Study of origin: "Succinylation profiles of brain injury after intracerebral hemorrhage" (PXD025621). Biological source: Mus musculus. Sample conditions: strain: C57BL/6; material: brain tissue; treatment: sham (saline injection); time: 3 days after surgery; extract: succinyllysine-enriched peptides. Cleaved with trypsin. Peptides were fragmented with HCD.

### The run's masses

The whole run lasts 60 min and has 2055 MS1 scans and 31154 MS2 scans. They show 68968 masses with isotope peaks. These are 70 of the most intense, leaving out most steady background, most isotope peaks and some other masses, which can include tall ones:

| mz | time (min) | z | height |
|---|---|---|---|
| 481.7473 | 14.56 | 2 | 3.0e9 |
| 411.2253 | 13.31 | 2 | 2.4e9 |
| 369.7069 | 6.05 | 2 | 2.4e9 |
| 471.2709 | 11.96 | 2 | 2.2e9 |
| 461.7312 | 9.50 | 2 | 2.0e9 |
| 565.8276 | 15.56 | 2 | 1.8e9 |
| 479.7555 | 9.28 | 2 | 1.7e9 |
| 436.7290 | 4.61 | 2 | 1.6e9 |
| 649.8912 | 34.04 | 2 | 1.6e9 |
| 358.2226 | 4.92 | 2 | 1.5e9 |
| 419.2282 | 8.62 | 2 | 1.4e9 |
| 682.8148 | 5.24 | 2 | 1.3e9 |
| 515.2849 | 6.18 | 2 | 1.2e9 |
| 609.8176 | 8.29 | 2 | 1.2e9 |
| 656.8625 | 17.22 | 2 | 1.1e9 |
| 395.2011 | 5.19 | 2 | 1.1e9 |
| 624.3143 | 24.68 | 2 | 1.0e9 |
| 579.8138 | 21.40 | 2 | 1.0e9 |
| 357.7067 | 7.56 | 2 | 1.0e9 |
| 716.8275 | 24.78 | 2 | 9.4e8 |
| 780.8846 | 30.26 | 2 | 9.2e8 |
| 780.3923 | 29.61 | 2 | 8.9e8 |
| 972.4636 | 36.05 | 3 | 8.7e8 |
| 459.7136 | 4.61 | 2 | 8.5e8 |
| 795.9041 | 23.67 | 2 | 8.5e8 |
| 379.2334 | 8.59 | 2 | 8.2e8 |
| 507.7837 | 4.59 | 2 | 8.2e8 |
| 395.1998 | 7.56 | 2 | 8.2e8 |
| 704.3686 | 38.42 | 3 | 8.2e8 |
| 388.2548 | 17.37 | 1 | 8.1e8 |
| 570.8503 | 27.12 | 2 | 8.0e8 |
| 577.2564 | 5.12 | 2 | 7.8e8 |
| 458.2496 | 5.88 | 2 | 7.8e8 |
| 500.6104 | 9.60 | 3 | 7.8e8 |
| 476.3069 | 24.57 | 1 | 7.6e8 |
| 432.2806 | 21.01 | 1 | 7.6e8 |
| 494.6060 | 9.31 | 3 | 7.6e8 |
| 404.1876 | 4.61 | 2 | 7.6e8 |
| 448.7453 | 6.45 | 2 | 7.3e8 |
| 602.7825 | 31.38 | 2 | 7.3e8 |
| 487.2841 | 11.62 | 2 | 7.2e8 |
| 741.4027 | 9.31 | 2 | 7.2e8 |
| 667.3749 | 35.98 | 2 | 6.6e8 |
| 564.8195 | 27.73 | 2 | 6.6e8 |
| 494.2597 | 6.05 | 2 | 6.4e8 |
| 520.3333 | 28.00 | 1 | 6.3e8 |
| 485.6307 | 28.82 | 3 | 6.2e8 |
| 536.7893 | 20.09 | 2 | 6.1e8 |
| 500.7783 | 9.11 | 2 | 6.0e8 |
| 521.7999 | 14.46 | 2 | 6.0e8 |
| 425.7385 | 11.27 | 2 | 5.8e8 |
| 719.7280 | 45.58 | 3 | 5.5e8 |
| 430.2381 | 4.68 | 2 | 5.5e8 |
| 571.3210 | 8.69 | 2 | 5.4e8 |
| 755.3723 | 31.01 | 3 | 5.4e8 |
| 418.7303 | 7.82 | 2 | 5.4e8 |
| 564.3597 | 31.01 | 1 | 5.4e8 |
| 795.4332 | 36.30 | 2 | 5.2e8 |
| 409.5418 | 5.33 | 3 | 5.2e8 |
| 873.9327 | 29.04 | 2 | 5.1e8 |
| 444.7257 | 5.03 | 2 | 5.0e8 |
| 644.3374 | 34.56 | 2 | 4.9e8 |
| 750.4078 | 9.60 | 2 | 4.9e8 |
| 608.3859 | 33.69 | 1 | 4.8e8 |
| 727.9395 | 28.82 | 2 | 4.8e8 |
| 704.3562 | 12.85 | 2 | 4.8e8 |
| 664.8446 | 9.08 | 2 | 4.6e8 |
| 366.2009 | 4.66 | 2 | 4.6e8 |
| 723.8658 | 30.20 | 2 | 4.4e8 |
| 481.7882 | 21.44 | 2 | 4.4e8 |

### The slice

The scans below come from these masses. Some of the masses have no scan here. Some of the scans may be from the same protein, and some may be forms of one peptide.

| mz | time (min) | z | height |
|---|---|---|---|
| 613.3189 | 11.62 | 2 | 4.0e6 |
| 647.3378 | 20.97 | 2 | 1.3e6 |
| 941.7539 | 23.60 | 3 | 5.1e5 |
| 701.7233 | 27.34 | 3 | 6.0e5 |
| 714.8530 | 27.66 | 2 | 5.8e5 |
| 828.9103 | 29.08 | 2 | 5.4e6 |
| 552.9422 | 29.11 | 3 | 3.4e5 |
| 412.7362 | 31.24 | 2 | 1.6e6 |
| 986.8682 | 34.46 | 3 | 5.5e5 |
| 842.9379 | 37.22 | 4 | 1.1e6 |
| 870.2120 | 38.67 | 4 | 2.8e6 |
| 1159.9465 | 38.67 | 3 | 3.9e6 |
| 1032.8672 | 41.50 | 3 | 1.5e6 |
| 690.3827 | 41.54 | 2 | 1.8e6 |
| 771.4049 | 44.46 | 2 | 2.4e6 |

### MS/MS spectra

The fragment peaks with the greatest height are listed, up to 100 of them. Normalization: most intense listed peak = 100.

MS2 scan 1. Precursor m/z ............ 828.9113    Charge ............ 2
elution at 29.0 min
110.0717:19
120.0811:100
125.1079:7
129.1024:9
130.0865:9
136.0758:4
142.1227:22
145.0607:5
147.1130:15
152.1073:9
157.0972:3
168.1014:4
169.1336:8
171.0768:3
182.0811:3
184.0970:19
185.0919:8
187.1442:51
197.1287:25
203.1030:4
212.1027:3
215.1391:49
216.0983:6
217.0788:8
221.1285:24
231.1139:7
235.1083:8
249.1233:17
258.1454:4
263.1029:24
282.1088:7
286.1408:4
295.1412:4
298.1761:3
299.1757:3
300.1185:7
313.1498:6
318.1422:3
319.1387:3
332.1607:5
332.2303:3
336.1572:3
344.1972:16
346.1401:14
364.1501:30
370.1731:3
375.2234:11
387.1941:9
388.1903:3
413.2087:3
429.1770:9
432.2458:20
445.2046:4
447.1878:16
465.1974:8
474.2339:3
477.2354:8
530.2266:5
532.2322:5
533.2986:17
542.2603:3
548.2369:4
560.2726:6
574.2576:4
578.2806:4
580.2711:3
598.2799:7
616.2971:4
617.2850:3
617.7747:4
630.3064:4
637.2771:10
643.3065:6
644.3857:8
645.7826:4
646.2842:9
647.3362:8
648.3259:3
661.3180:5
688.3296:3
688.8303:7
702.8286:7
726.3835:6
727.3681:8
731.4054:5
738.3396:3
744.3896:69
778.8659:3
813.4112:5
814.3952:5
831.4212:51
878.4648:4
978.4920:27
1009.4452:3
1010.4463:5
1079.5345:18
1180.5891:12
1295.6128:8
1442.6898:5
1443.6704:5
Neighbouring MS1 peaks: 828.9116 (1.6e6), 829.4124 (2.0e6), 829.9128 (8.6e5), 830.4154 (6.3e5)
Ranking:
1. LTFDTTFSPNTGK(succ)K - 99%
Assignments: immonium F (120.0811) | y1-H2O+ (129.1024) | y1-NH3+ (130.0865) | y1+ (147.1130) | int. SP-CO (157.0972) | int. SP (185.0919) | a2+ (187.1442) | b2-H2O+ (197.1287) | int. TT (203.1030) | int. PN (212.1027) | b2+ (215.1391) | int. NT (216.0983) | int. TF-CO (221.1285) | int. TF-H2O (231.1139) | int. FS (235.1083) | int. TF (249.1233) | int. GK(succ)-CO (258.1454) | int. FD (263.1029) | int. GK(succ) (286.1408) | int. PNT-H2O (295.1412) | int. PNT (313.1498) | int. FSP (332.1607) | int. TFS (336.1572) | b3-H2O+ (344.1972) | int. TFD-H2O (346.1401) | int. TFD (364.1501) | int. PNTG (370.1731) | y2+ (375.2234) | y3+ (432.2458) | int. TFDT (465.1974) | b4+ (477.2354) | y4+ (533.2986) | b5-H2O+ (560.2726) | b5+ (578.2806) | int. PNTGK(succ) (598.2799) | y5-NH3+ (630.3064) | y5+ (647.3362) | b6-H2O+ (661.3180) | y6-H2O+ (726.3835) | y6-NH3+ (727.3681) | y6+ (744.3896) | y7-H2O+ (813.4112) | y7-NH3+ (814.3952) | y7+ (831.4212) | y8+ (978.4920) | y9+ (1079.5345) | y10+ (1180.5891) | y11+ (1295.6128) | y12+ (1442.6898)

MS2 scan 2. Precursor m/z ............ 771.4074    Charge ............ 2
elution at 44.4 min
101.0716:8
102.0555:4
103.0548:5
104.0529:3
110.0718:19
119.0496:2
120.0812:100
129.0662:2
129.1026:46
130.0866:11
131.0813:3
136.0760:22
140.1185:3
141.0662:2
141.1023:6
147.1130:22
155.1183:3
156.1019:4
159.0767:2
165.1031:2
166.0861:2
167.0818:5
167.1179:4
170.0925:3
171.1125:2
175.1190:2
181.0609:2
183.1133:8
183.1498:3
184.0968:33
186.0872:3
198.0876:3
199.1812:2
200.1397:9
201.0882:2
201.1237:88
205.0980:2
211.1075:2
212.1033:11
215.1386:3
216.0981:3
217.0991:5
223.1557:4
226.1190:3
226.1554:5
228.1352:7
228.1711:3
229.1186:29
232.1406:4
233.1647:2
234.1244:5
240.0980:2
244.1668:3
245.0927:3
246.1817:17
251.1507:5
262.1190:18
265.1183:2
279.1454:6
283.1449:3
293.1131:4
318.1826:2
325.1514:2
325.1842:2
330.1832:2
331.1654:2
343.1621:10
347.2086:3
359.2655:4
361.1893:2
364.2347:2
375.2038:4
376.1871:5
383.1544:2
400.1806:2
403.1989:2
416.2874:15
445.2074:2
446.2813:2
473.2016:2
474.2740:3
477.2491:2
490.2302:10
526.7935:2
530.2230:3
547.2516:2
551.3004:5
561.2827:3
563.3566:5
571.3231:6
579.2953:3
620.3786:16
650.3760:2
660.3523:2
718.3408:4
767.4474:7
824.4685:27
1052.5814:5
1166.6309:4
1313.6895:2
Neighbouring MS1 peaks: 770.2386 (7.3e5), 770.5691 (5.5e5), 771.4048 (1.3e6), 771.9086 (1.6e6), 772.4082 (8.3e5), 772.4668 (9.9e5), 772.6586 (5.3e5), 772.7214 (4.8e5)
Ranking:
1. DIFNK(succ)GFGFGLVK - 99%
Assignments: immonium F (120.0812) | y1-H2O+ (129.1026) | y1-NH3+ (130.0866) | y1+ (147.1130) | int. GL (171.1125) | a2+ (201.1237) | int. GF (205.0980) | b2-H2O+ (211.1075) | y2-H2O+ (228.1711) | b2+ (229.1186) | int. FN-CO (234.1244) | y2+ (246.1817) | int. FN (262.1190) | int. FGL (318.1826) | int. NK(succ) (343.1621) | y3+ (359.2655) | int. IFN (375.2038) | b3+ (376.1871) | int. NK(succ)G (400.1806) | y4+ (416.2874) | b4-NH3+ (473.2016) | b4+ (490.2302) | y9++ (526.7935) | int. FNK(succ)G (547.2516) | y5+ (563.3566) | y6+ (620.3786) | b5+ (718.3408) | y7+ (767.4474) | y8+ (824.4685) | y9+ (1052.5814) | y10+ (1166.6309) | y11+ (1313.6895)

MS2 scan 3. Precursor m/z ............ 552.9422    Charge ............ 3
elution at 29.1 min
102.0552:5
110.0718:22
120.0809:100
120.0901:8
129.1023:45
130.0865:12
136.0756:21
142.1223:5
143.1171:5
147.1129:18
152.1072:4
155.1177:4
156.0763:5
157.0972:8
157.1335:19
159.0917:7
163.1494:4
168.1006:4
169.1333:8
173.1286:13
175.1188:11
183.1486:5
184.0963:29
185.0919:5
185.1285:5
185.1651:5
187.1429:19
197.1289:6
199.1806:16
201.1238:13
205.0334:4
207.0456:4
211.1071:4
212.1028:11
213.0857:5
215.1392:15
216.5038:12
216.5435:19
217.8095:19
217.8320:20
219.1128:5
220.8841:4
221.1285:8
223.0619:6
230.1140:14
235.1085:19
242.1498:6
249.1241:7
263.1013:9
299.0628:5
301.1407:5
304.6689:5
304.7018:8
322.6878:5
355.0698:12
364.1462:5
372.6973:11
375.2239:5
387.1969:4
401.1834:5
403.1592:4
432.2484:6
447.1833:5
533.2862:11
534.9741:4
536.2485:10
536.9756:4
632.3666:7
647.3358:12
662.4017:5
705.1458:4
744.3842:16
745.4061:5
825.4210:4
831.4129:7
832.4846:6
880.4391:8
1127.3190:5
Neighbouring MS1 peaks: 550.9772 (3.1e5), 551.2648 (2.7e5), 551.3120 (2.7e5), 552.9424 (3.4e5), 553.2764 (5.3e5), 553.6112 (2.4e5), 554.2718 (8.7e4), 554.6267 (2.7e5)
Same neutral mass as scan 1, at another charge and at about the same time. The peaks in common include scan 1's b2+, y1+, y2+, y3+, y4+, y5+, y6+ and y7+.
Ranking:
1. LTFDTTFSPNTGK(succ)K - 99%
Assignments: immonium F (120.0809) | y1-H2O+ (129.1023) | y1-NH3+ (130.0865) | y1+ (147.1129) | a2+ (187.1429) | b2-H2O+ (197.1289) | b2+ (215.1392) | y6++ (372.6973) | y2+ (375.2239) | y3+ (432.2484) | y4+ (533.2862) | y5+ (647.3358) | y6+ (744.3842) | y7+ (831.4129)

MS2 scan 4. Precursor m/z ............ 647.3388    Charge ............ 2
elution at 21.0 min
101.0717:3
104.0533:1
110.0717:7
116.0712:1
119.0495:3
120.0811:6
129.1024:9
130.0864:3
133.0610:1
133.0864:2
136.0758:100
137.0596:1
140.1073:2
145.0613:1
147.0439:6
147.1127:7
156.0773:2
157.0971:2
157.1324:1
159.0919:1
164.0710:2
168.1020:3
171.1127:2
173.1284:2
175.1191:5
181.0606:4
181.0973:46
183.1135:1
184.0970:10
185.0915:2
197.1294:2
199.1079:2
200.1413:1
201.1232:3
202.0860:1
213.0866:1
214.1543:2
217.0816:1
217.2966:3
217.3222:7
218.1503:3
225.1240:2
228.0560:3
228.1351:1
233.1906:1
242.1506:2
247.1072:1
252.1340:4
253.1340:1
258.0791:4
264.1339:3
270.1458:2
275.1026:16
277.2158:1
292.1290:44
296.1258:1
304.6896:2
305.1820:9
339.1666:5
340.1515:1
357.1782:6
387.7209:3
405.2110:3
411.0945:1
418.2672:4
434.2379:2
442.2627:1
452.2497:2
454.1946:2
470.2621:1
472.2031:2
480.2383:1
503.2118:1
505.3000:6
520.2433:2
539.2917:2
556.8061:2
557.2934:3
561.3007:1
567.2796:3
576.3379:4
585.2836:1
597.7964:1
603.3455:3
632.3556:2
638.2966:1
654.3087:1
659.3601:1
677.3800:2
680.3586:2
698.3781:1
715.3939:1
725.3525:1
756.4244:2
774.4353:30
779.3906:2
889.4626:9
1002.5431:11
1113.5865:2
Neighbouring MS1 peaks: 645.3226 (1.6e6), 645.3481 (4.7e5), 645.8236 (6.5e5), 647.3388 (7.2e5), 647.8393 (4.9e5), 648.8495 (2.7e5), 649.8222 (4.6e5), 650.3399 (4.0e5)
Ranking:
1. YQLDPTASISAK - 99%
Assignments: immonium Q (101.0717) | y1-H2O+ (129.1024) | y1-NH3+ (130.0864) | immonium Y (136.0758) | y1+ (147.1127) | int. PT-CO (171.1127) | int. PT-H2O (181.0973) | int. DP-CO (185.0915) | int. PT (199.1079) | y2-H2O+ (200.1413) | y2-NH3+ (201.1232) | int. DP (213.0866) | int. QL-CO (214.1543) | y2+ (218.1503) | int. QL (242.1506) | int. PTA-H2O (252.1340) | a2+ (264.1339) | int. PTA (270.1458) | b2-NH3+ (275.1026) | b2+ (292.1290) | y3+ (305.1820) | int. QLD (357.1782) | y8++ (387.7209) | b3+ (405.2110) | y4+ (418.2672) | int. PTASI (470.2621) | b4-NH3+ (503.2118) | y5+ (505.3000) | b4+ (520.2433) | y11-H2O++ (556.8061) | y11-NH3++ (557.2934) | y6+ (576.3379) | y7+ (677.3800) | y8-H2O+ (756.4244) | y8+ (774.4353) | y9+ (889.4626) | y10+ (1002.5431) | y11-NH3+ (1113.5865)

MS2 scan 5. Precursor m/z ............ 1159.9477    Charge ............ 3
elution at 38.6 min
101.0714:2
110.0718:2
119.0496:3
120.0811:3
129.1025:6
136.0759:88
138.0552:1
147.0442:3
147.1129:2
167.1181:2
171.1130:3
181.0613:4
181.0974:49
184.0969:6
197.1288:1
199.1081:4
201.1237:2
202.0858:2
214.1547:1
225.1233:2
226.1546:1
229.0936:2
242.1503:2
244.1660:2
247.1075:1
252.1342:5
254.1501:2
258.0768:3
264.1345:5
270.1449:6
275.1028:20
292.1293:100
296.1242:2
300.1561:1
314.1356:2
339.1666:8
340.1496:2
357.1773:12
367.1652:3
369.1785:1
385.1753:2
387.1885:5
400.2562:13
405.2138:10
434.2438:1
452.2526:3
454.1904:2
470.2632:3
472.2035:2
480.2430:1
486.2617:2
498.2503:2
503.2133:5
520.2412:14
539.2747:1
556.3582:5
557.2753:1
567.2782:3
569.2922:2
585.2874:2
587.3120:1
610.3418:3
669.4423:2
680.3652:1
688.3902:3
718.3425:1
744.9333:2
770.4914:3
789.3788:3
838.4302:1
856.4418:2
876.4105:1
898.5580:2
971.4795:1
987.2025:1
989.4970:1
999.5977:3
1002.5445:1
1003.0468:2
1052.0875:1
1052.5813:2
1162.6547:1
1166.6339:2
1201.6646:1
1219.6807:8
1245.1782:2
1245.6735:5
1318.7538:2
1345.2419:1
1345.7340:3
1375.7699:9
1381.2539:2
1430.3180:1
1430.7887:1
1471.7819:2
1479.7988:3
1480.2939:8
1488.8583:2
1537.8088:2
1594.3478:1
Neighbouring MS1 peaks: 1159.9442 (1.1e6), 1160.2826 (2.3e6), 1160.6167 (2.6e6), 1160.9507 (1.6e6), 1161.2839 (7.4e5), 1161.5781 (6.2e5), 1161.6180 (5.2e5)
Relative to scan 4, this peptide measures about 2184.16 Da heavier. Recurring here: that scan's b2+, b3+, b4+ and y1+. Moved by the same mass, divided by the ion's charge: scan 4's y8++ to 1479.7988 (y28++ here).
Ranking:
1. YQLDPTASISAK(succ)VNNSSLIGVGYTQTLRPGVK - 99%
Assignments: immonium Q (101.0714) | y1-H2O+ (129.1025) | immonium Y (136.0759) | y1+ (147.1129) | int. IG (171.1130) | int. PT-H2O (181.0974) | int. PT (199.1081) | int. SI (201.1237) | int. QL-CO (214.1547) | int. NN (229.0936) | int. QL (242.1503) | int. PTA-H2O (252.1342) | int. PGV (254.1501) | a2+ (264.1345) | int. PTA (270.1449) | b2-NH3+ (275.1028) | b2+ (292.1293) | int. DPT-H2O (296.1242) | int. AK(succ) (300.1561) | int. DPT (314.1356) | int. QLD (357.1773) | int. SAK(succ)-H2O (369.1785) | int. DPTA (385.1753) | int. SAK(succ) (387.1885) | y4+ (400.2562) | b3+ (405.2138) | int. PTASI (470.2632) | b4-NH3+ (503.2133) | b4+ (520.2412) | y5+ (556.3582) | y11++ (610.3418) | y6+ (669.4423) | y13++ (688.3902) | b6+ (718.3425) | y14++ (744.9333) | y7+ (770.4914) | b7+ (789.3788) | b8+ (876.4105) | y8+ (898.5580) | b9-H2O+ (971.4795) | b9+ (989.4970) | y9+ (999.5977) | y19++ (1002.5445) | y19++ 13C (1003.0468) | y20++ (1052.0875) | y20++ 13C (1052.5813) | y10+ (1162.6547) | y22++ (1201.6646) | y11+ (1219.6807) | y23++ (1245.1782) | y23++ 13C (1245.6735) | y12+ (1318.7538) | y25++ (1345.2419) | y25++ 13C (1345.7340) | y13+ (1375.7699) | y28++ (1479.7988) | y28++ 13C (1480.2939) | y14+ (1488.8583)

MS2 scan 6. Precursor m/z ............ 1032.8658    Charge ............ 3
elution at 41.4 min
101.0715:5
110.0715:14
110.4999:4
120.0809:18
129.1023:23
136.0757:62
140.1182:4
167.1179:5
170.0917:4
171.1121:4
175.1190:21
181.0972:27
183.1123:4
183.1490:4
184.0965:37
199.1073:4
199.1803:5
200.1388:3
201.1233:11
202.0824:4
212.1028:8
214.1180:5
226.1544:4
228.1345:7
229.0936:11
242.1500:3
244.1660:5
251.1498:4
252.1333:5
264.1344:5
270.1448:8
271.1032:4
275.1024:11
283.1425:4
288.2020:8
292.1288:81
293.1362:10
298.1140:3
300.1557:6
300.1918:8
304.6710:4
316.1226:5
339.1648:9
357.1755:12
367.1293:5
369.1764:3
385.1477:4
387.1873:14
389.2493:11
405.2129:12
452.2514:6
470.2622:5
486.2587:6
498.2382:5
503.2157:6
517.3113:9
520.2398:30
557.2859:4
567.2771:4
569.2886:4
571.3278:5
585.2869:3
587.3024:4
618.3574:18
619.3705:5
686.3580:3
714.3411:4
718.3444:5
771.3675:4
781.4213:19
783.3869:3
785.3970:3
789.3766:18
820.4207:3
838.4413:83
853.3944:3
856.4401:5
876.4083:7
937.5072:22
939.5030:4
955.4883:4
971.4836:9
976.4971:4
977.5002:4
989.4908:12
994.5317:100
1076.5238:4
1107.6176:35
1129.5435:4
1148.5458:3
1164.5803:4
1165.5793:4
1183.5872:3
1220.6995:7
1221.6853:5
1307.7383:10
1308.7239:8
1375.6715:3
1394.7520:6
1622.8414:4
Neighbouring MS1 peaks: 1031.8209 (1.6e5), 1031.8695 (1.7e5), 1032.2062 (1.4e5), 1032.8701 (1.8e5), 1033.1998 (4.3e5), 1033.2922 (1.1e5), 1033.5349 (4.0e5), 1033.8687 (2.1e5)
Relative to scan 5, this peptide measures about 381.25 Da lighter. Shared peaks include that scan's b2+, b3+, b4+, b6+, b7+, b8+ and b9+. Moved by the same mass: that scan's y6+ to 288.2020 (y2+ here), y7+ to 389.2493 (y3+ here), y8+ to 517.3113 (y4+ here), y9+ to 618.3574 (y5+ here), y10+ to 781.4213 (y6+ here).
Ranking:
1. YQLDPTASISAK(succ)VNNSSLIGVGYTQTLR - 90%
Assignments: immonium Q (101.0715) | immonium Y (136.0757) | int. IG (171.1121) | y1+ (175.1190) | int. PT-H2O (181.0972) | int. SI-H2O (183.1123) | int. PT (199.1073) | int. SI (201.1233) | int. NS (202.0824) | int. VN (214.1180) | int. NN (229.0936) | int. QL (242.1500) | int. PTA-H2O (252.1333) | a2+ (264.1344) | int. PTA (270.1448) | b2-NH3+ (275.1024) | y2+ (288.2020) | b2+ (292.1288) | int. NNS-H2O (298.1140) | int. AK(succ) (300.1557) | int. NNS (316.1226) | int. QLD (357.1755) | int. SAK(succ)-H2O (369.1764) | int. SAK(succ) (387.1873) | y3+ (389.2493) | b3+ (405.2129) | int. PTASI (470.2622) | int. SAK(succ)V (486.2587) | b4-NH3+ (503.2157) | y4+ (517.3113) | b4+ (520.2398) | y5+ (618.3574) | b6+ (718.3444) | b7-H2O+ (771.3675) | y6+ (781.4213) | b7+ (789.3766) | y7-H2O+ (820.4207) | y7+ (838.4413) | b8+ (876.4083) | y8+ (937.5072) | b9-H2O+ (971.4836) | y9-NH3+ (977.5002) | b9+ (989.4908) | y9+ (994.5317) | b10+ (1076.5238) | y10+ (1107.6176) | b11-H2O+ (1129.5435) | y11+ (1220.6995) | y12+ (1307.7383) | b12+ (1375.6715) | y13+ (1394.7520) | y15+ (1622.8414)

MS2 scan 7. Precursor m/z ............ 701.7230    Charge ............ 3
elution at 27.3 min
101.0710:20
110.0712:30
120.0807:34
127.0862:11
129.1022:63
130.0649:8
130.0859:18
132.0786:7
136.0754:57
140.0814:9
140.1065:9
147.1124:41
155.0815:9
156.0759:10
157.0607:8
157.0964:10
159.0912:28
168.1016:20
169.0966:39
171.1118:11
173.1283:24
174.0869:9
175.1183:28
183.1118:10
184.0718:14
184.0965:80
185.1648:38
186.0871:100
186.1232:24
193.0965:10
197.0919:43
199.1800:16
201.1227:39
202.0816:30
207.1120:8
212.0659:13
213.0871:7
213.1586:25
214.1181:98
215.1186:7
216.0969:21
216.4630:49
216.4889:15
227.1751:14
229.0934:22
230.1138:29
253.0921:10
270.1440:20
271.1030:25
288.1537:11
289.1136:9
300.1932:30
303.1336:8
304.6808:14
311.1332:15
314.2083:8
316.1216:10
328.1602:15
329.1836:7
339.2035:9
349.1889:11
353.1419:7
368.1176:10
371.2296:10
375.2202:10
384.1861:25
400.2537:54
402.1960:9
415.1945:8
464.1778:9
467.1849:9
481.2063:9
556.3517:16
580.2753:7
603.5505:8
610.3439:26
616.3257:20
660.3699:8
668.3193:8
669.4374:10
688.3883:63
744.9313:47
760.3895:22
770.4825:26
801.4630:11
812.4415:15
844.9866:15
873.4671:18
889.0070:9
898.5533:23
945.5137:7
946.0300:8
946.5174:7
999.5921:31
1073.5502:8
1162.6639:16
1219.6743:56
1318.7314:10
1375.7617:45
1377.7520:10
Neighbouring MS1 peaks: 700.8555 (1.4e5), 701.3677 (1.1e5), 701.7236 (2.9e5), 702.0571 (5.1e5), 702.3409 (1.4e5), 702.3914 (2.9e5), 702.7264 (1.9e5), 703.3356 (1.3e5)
Against scan 5, the neutral mass is about 1374.67 Da lighter. The peaks in common include that scan's y9+, y10+, y11+, y11++, y12+, y13+, y13++ and y14++.
Ranking:
1. VNNSSLIGVGYTQTLRPGVK - 99%
Assignments: immonium Q (101.0710) | y1-H2O+ (129.1022) | y1-NH3+ (130.0859) | immonium Y (136.0754) | y1+ (147.1124) | a2+ (186.1232) | b2-NH3+ (197.0919) | b2+ (214.1181) | int. SSL-H2O (270.1440) | int. NSS-H2O (271.1030) | int. SSL (288.1537) | int. NSS (289.1136) | b3-NH3+ (311.1332) | int. SLI (314.2083) | int. NNS (316.1216) | b3+ (328.1602) | int. SLIG (371.2296) | y4+ (400.2537) | int. NSSL (402.1960) | b4+ (415.1945) | y5+ (556.3517) | y11++ (610.3439) | y6+ (669.4374) | y13++ (688.3883) | y14++ (744.9313) | y7+ (770.4825) | y15++ (801.4630) | y16++ (844.9866) | y8+ (898.5533) | y18++ (945.5137) | y9+ (999.5921) | y10+ (1162.6639) | y11+ (1219.6743) | y12+ (1318.7314) | y13+ (1375.7617)

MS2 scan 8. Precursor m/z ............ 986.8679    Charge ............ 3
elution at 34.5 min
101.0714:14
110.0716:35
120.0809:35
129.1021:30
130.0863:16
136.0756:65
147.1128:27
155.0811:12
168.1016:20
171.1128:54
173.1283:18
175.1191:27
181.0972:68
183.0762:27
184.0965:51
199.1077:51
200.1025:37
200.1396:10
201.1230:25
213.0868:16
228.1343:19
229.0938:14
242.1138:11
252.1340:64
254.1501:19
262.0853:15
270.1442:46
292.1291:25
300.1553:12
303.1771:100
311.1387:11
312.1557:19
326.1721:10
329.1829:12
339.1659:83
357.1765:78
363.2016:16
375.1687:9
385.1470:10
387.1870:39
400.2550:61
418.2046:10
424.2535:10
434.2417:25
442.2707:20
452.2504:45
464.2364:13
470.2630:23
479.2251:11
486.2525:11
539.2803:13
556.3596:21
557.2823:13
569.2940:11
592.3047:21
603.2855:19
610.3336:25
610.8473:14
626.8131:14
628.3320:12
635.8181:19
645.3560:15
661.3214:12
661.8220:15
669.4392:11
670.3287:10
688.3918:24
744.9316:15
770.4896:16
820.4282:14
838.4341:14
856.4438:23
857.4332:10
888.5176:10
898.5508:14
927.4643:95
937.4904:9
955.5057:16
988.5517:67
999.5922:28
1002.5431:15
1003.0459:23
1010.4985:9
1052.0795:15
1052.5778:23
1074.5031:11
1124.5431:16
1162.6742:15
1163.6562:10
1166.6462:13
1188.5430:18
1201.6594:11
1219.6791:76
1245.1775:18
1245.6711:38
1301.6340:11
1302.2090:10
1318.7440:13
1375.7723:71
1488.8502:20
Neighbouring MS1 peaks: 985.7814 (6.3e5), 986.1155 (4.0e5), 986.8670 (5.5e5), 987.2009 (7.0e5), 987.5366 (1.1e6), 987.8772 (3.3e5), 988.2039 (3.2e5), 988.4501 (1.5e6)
Compared with scan 5, the neutral mass is about 519.24 Da lighter. Shared peaks include that scan's y13+, y13++, y14+, y14++, y19++, y20++, y22++ and y23++. Moved by the same mass: that scan's b6+ to 199.1077 (b2+ here), b7+ to 270.1442 (b3+ here), b8+ to 357.1765 (b4+ here), b9+ to 470.2630 (b5+ here).
Ranking:
1. PTASISAK(succ)VNNSSLIGVGYTQTLRPGVK - 90%
Assignments: immonium Q (101.0714) | y1-H2O+ (129.1021) | y1-NH3+ (130.0863) | immonium Y (136.0756) | y1+ (147.1128) | int. PG (155.0811) | a2+ (171.1128) | int. SI-CO (173.1283) | b2-H2O+ (181.0972) | b2+ (199.1077) | int. SI (201.1230) | int. NN (229.0938) | b3-H2O+ (252.1340) | int. PGV (254.1501) | b3+ (270.1442) | int. AK(succ) (300.1553) | a4+ (329.1829) | b4-H2O+ (339.1659) | b4+ (357.1765) | int. SAK(succ) (387.1870) | y4+ (400.2550) | b5-H2O+ (452.2504) | b5+ (470.2630) | int. SAK(succ)V (486.2525) | b6-H2O+ (539.2803) | y5+ (556.3596) | b6+ (557.2823) | b11++ (592.3047) | y11++ (610.3336) | b12-H2O++ (626.8131) | b7+ (628.3320) | b12++ (635.8181) | y6+ (669.4392) | b13-H2O++ (670.3287) | y13++ (688.3918) | y14++ (744.9316) | y7+ (770.4896) | b8-H2O+ (838.4341) | b8+ (856.4438) | y17++ (888.5176) | y8+ (898.5508) | b9-H2O+ (937.4904) | b9+ (955.5057) | y9+ (999.5922) | y19++ (1002.5431) | y19++ 13C (1003.0459) | y20++ (1052.0795) | y20++ 13C (1052.5778) | y10+ (1162.6742) | y22++ (1201.6594) | y11+ (1219.6791) | y23++ (1245.1775) | y23++ 13C (1245.6711) | y12+ (1318.7440) | y13+ (1375.7723) | y14+ (1488.8502)

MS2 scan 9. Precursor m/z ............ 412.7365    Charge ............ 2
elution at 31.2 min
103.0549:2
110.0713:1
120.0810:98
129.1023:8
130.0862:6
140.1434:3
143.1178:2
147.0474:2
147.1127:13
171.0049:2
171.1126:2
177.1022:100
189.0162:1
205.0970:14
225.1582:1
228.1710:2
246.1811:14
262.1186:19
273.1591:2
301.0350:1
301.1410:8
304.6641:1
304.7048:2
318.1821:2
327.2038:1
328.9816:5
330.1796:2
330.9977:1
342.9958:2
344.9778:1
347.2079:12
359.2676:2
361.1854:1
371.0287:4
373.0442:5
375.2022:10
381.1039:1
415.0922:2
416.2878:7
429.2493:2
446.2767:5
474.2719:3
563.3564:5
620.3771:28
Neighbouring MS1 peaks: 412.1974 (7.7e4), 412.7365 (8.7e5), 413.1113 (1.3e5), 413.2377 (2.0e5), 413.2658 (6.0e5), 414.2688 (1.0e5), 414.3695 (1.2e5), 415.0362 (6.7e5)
Compared with scan 2, this peptide measures about 717.34 Da lighter. The peaks in common include scan 2's y1+, y2+, y3+, y4+, y5+ and y6+.
Ranking:
1. GFGFGLVK - 99%
Assignments: immonium F (120.0810) | y1-H2O+ (129.1023) | y1-NH3+ (130.0862) | int. GL-CO (143.1178) | y1+ (147.1127) | int. GL (171.1126) | a2+ (177.1022) | b2+ (205.0970) | y2-H2O+ (228.1710) | y2+ (246.1811) | b3+ (262.1186) | int. FGL (318.1821) | y3+ (359.2676) | int. GFGL (375.2022) | y4+ (416.2878) | y5+ (563.3564) | y6+ (620.3771)

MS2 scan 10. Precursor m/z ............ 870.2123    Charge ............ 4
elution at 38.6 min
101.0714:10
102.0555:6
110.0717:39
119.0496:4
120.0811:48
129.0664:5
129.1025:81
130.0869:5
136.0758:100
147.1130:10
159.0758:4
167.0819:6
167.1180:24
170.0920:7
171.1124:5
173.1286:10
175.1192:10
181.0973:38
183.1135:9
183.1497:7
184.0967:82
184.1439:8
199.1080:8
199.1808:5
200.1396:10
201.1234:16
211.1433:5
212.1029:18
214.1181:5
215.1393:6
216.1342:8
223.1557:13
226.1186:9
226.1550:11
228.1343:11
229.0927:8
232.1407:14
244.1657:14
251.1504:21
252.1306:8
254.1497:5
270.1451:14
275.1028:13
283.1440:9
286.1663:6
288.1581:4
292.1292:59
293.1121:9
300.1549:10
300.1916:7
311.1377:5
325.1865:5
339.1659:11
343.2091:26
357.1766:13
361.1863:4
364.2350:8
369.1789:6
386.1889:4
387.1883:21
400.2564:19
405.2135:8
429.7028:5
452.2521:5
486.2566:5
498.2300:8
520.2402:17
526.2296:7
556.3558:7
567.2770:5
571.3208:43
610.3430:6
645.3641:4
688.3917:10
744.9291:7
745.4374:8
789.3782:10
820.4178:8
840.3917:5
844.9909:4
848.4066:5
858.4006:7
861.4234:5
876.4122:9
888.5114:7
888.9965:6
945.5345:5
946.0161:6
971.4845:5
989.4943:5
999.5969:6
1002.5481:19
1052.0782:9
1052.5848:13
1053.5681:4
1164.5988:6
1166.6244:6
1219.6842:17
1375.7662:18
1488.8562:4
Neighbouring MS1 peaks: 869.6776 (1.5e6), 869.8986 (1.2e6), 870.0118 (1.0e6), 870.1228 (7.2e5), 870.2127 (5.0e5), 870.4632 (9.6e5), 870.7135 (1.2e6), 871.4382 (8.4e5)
The same neutral mass as scan 5, at another charge and at about the same time. The peaks in common include scan 5's y11+, y11++, y13+, y13++, y14+, y14++, y19++ and y20++.
Ranking:
1. YQLDPTASISAK(succ)VNNSSLIGVGYTQTLRPGVK - 99%
Assignments: immonium Q (101.0714) | y1-H2O+ (129.1025) | y1-NH3+ (130.0869) | immonium Y (136.0758) | y1+ (147.1130) | int. GVG (214.1181) | int. PGV (254.1497) | int. PTA (270.1451) | b2-NH3+ (275.1028) | int. SIS (288.1581) | b2+ (292.1292) | y8+++ (300.1916) | int. QLD (357.1766) | int. SAK(succ)-H2O (369.1789) | int. SAK(succ) (387.1883) | y4+ (400.2564) | b3+ (405.2135) | int. SAK(succ)V (486.2566) | b4+ (520.2402) | y5+ (556.3558) | y11++ (610.3430) | y13++ (688.3917) | y14++ (744.9291) | y14++ 13C (745.4374) | b7+ (789.3782) | y16++ (844.9909) | b8-H2O+ (858.4006) | b8+ (876.4122) | y17++ (888.5114) | y18++ (945.5345) | b9-H2O+ (971.4845) | b9+ (989.4943) | y9+ (999.5969) | y19++ (1002.5481) | y20++ (1052.0782) | y20++ 13C (1052.5848) | y11+ (1219.6842) | y13+ (1375.7662) | y14+ (1488.8562)

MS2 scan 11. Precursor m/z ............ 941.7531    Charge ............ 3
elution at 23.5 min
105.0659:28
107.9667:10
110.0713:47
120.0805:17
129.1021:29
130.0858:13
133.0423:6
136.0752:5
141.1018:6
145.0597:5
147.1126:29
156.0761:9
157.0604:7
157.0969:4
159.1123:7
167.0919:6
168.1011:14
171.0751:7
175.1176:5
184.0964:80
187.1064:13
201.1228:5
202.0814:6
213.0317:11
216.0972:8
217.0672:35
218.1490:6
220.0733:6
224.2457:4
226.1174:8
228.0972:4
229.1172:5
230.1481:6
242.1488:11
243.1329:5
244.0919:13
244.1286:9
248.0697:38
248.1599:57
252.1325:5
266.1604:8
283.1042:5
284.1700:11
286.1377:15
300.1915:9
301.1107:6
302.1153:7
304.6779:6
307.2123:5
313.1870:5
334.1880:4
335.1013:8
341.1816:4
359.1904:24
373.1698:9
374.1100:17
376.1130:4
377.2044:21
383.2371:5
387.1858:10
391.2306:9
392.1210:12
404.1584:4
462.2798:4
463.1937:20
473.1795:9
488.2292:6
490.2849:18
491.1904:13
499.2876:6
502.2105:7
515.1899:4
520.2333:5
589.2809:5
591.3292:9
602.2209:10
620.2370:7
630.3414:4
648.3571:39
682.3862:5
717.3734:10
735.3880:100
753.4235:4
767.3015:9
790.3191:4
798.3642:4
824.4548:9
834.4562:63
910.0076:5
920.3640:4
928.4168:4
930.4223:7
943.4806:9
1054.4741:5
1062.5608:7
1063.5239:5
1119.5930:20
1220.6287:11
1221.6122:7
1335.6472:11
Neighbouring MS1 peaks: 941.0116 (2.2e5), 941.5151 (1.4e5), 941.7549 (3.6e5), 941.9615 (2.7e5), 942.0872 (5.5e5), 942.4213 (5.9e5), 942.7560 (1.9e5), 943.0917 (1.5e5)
Ranking:
1. SC(cam)SGVEFSTSGSSNTDTGK(succ)VSGTLETK - 99%
Assignments: immonium F (120.0805) | y1-H2O+ (129.1021) | y1-NH3+ (130.0858) | immonium C(cam) (133.0423) | int. SG (145.0597) | y1+ (147.1126) | int. GV (157.0969) | int. VS-CO (159.1123) | int. VS (187.1064) | int. VE-CO (201.1228) | int. SN (202.0814) | int. NT (216.0972) | a2+ (220.0733) | int. SGV-H2O (226.1174) | int. VE (229.1172) | y2-H2O+ (230.1481) | int. LE (243.1329) | int. SGV (244.1286) | b2+ (248.0697) | y2+ (248.1599) | int. GK(succ) (286.1377) | b3+ (335.1013) | y3-H2O+ (359.1904) | int. SGVE (373.1698) | b4-H2O+ (374.1100) | y3+ (377.2044) | int. TGK(succ) (387.1858) | b4+ (392.1210) | int. C(cam)SGV (404.1584) | a5+ (463.1937) | b5-H2O+ (473.1795) | y4+ (490.2849) | b5+ (491.1904) | int. DTGK(succ) (502.2105) | y5+ (591.3292) | b6-H2O+ (602.2209) | b6+ (620.2370) | y6-H2O+ (630.3414) | y6+ (648.3571) | y7-H2O+ (717.3734) | y7+ (735.3880) | b7+ (767.3015) | y8+ (834.4562) | y9+ (1062.5608) | y10+ (1119.5930) | y11+ (1220.6287) | y12+ (1335.6472)

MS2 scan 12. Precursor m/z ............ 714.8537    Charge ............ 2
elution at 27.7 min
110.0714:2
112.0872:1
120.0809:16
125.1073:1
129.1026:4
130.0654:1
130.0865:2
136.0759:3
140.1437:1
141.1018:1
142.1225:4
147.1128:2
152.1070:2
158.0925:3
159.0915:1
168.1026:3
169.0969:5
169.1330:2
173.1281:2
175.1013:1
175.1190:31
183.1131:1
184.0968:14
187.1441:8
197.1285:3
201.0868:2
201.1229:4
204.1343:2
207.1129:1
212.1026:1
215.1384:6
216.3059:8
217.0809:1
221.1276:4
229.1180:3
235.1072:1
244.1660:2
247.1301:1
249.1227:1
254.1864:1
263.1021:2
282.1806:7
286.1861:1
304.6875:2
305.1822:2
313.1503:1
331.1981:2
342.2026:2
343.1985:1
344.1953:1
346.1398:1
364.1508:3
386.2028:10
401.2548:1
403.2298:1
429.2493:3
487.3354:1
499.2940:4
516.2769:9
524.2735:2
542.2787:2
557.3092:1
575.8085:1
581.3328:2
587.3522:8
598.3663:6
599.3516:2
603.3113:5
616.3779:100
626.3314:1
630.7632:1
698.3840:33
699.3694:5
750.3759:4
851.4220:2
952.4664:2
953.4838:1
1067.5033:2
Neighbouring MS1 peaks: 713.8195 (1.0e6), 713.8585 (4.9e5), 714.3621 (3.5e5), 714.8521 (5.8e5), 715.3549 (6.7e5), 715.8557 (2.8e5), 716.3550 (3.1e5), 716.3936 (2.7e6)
Compared with scan 3, the neutral mass is about 228.11 Da lighter. Recurring here: that scan's b2+ and y1+. Moved by the same mass: scan 3's y3+ to 204.1343 (y2+ here), y4+ to 305.1822 (y3+ here), y6+ to 516.2769 (y5+ here), y7+ to 603.3113 (y6+ here).
Ranking:
1. LTFDTTFSPNTGK - 99%
Assignments: immonium F (120.0809) | y1-H2O+ (129.1026) | y1-NH3+ (130.0865) | y1+ (147.1128) | a2+ (187.1441) | b2-H2O+ (197.1285) | y2+ (204.1343) | b2+ (215.1384) | y3+ (305.1822) | b3-H2O+ (344.1953) | y5+ (516.2769) | y6+ (603.3113) | y7+ (750.3759) | y8+ (851.4220) | y9+ (952.4664) | y10+ (1067.5033)

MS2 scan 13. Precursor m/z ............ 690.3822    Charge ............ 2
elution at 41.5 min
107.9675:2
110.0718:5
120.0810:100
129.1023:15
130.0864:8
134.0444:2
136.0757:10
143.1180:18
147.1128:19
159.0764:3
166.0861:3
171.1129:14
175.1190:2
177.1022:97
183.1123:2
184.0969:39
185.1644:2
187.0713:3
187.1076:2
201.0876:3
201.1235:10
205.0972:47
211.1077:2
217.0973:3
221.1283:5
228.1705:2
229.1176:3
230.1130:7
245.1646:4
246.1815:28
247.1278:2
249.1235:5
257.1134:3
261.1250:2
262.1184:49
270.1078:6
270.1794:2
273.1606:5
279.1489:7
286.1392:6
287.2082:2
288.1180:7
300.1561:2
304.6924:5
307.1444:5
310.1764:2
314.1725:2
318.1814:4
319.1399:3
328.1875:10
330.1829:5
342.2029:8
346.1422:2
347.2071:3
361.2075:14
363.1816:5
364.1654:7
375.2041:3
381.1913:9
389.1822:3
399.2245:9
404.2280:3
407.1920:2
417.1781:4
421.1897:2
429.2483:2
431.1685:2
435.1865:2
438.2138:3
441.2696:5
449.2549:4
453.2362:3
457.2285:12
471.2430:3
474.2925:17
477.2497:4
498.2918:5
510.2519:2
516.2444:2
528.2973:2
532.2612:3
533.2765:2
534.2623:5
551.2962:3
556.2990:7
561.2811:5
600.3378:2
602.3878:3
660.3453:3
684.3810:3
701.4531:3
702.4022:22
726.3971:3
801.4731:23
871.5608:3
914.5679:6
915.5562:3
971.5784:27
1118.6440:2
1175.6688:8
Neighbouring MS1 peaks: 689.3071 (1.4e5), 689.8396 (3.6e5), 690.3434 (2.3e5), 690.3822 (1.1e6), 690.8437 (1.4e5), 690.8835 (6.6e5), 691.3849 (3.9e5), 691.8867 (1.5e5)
Relative to scan 9, this peptide measures about 555.29 Da heavier. The peaks in common include scan 9's b2+, b3+, y1+ and y2+. Moved by the same mass: scan 9's y4+ to 971.5784 (y8+ here), y5+ to 1118.6440 (y9+ here), y6+ to 1175.6688 (y10+ here).
Ranking:
1. GFGFGLVK(succ)LDVK - 99%
Assignments: immonium F (120.0810) | y1-H2O+ (129.1023) | y1-NH3+ (130.0864) | int. GL-CO (143.1180) | y1+ (147.1128) | int. GL (171.1129) | a2+ (177.1022) | int. LD-CO (201.1235) | b2+ (205.0972) | y2-H2O+ (228.1705) | int. LD (229.1176) | y2+ (246.1815) | b3+ (262.1184) | int. GLV (270.1794) | int. FGL (318.1814) | int. VK(succ) (328.1875) | int. K(succ)L (342.2029) | y3+ (361.2075) | int. GFGL (375.2041) | int. LVK(succ) (441.2696) | int. K(succ)LD (457.2285) | y4+ (474.2925) | int. GLVK(succ) (498.2918) | int. VK(succ)LD (556.2990) | b6-H2O+ (561.2811) | b7-H2O+ (660.3453) | y5+ (702.4022) | y6+ (801.4731) | y8+ (971.5784) | y9+ (1118.6440) | y10+ (1175.6688)

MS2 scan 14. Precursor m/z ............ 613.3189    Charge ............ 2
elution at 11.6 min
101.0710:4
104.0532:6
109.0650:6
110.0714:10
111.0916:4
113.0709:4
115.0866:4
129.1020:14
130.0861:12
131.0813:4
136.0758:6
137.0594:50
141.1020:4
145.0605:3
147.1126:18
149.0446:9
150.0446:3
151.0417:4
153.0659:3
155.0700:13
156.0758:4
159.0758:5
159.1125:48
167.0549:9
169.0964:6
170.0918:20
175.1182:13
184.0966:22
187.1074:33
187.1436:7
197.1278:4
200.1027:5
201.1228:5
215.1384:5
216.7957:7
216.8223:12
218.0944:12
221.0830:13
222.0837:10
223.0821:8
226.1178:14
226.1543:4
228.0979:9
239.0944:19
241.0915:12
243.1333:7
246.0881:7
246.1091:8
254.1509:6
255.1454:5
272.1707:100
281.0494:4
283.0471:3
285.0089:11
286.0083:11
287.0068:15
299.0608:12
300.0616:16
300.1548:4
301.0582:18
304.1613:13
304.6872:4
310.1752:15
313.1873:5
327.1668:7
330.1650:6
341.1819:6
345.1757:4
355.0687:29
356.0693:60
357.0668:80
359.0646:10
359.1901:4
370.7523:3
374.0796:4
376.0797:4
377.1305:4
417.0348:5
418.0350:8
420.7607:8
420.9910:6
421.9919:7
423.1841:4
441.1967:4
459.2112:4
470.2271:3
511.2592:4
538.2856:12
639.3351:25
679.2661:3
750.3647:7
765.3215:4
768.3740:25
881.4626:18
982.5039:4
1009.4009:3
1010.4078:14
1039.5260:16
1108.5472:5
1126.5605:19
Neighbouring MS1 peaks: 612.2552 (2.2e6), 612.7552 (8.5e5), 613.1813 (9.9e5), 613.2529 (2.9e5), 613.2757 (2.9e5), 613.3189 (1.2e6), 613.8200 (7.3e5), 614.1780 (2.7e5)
Ranking:
1. VSGTLETK(succ)YK - 99%
Assignments: y1-H2O+ (129.1020) | y1-NH3+ (130.0861) | immonium Y (136.0758) | y1+ (147.1126) | a2+ (159.1125) | b2-H2O+ (169.0964) | b2+ (187.1074) | b3-H2O+ (226.1178) | int. SGT-H2O (228.0979) | int. SGT (246.1091) | y2+ (310.1752) | b4-H2O+ (327.1668) | b4+ (345.1757) | int. SGTL (359.1901) | y8-H2O++ (511.2592) | y3+ (538.2856) | y4+ (639.3351) | y5-H2O+ (750.3647) | y5+ (768.3740) | y6+ (881.4626) | y7+ (982.5039) | y8+ (1039.5260) | y9-H2O+ (1108.5472) | y9+ (1126.5605)

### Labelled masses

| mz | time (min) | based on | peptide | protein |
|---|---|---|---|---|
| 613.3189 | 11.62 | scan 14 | VSGTLETK(succ)YK | Vdac2 |
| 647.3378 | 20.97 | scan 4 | YQLDPTASISAK | Vdac2 |
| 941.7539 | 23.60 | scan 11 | SC(cam)SGVEFSTSGSSNTDTGK(succ)VSGTLETK | Vdac2 |
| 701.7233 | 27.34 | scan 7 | VNNSSLIGVGYTQTLRPGVK | Vdac2 |
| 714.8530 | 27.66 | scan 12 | LTFDTTFSPNTGK | Vdac2 |
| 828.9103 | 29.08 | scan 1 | LTFDTTFSPNTGK(succ)K | Vdac2 |
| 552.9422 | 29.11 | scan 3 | LTFDTTFSPNTGK(succ)K | Vdac2 |
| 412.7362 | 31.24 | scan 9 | GFGFGLVK | Vdac2 |
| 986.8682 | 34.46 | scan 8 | PTASISAK(succ)VNNSSLIGVGYTQTLRPGVK | Vdac2 |
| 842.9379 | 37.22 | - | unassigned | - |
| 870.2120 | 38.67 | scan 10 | YQLDPTASISAK(succ)VNNSSLIGVGYTQTLRPGVK | Vdac2 |
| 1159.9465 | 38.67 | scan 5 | YQLDPTASISAK(succ)VNNSSLIGVGYTQTLRPGVK | Vdac2 |
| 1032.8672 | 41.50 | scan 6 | YQLDPTASISAK(succ)VNNSSLIGVGYTQTLR | Vdac2 |
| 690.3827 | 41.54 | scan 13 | GFGFGLVK(succ)LDVK | Vdac2 |
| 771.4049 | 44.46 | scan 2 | DIFNK(succ)GFGFGLVK | Vdac2 |

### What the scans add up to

- Scans 1, 2, 3, 4, 5, 6, 7, 8, 9, 10, 11, 12, 13 and 14: 12 peptides of Non-selective voltage-gated ion channel VDAC2 (Vdac2, Q60930). These scans cover residues 28-44, 47-75, 109-122 and 237-268 of its 295 residues.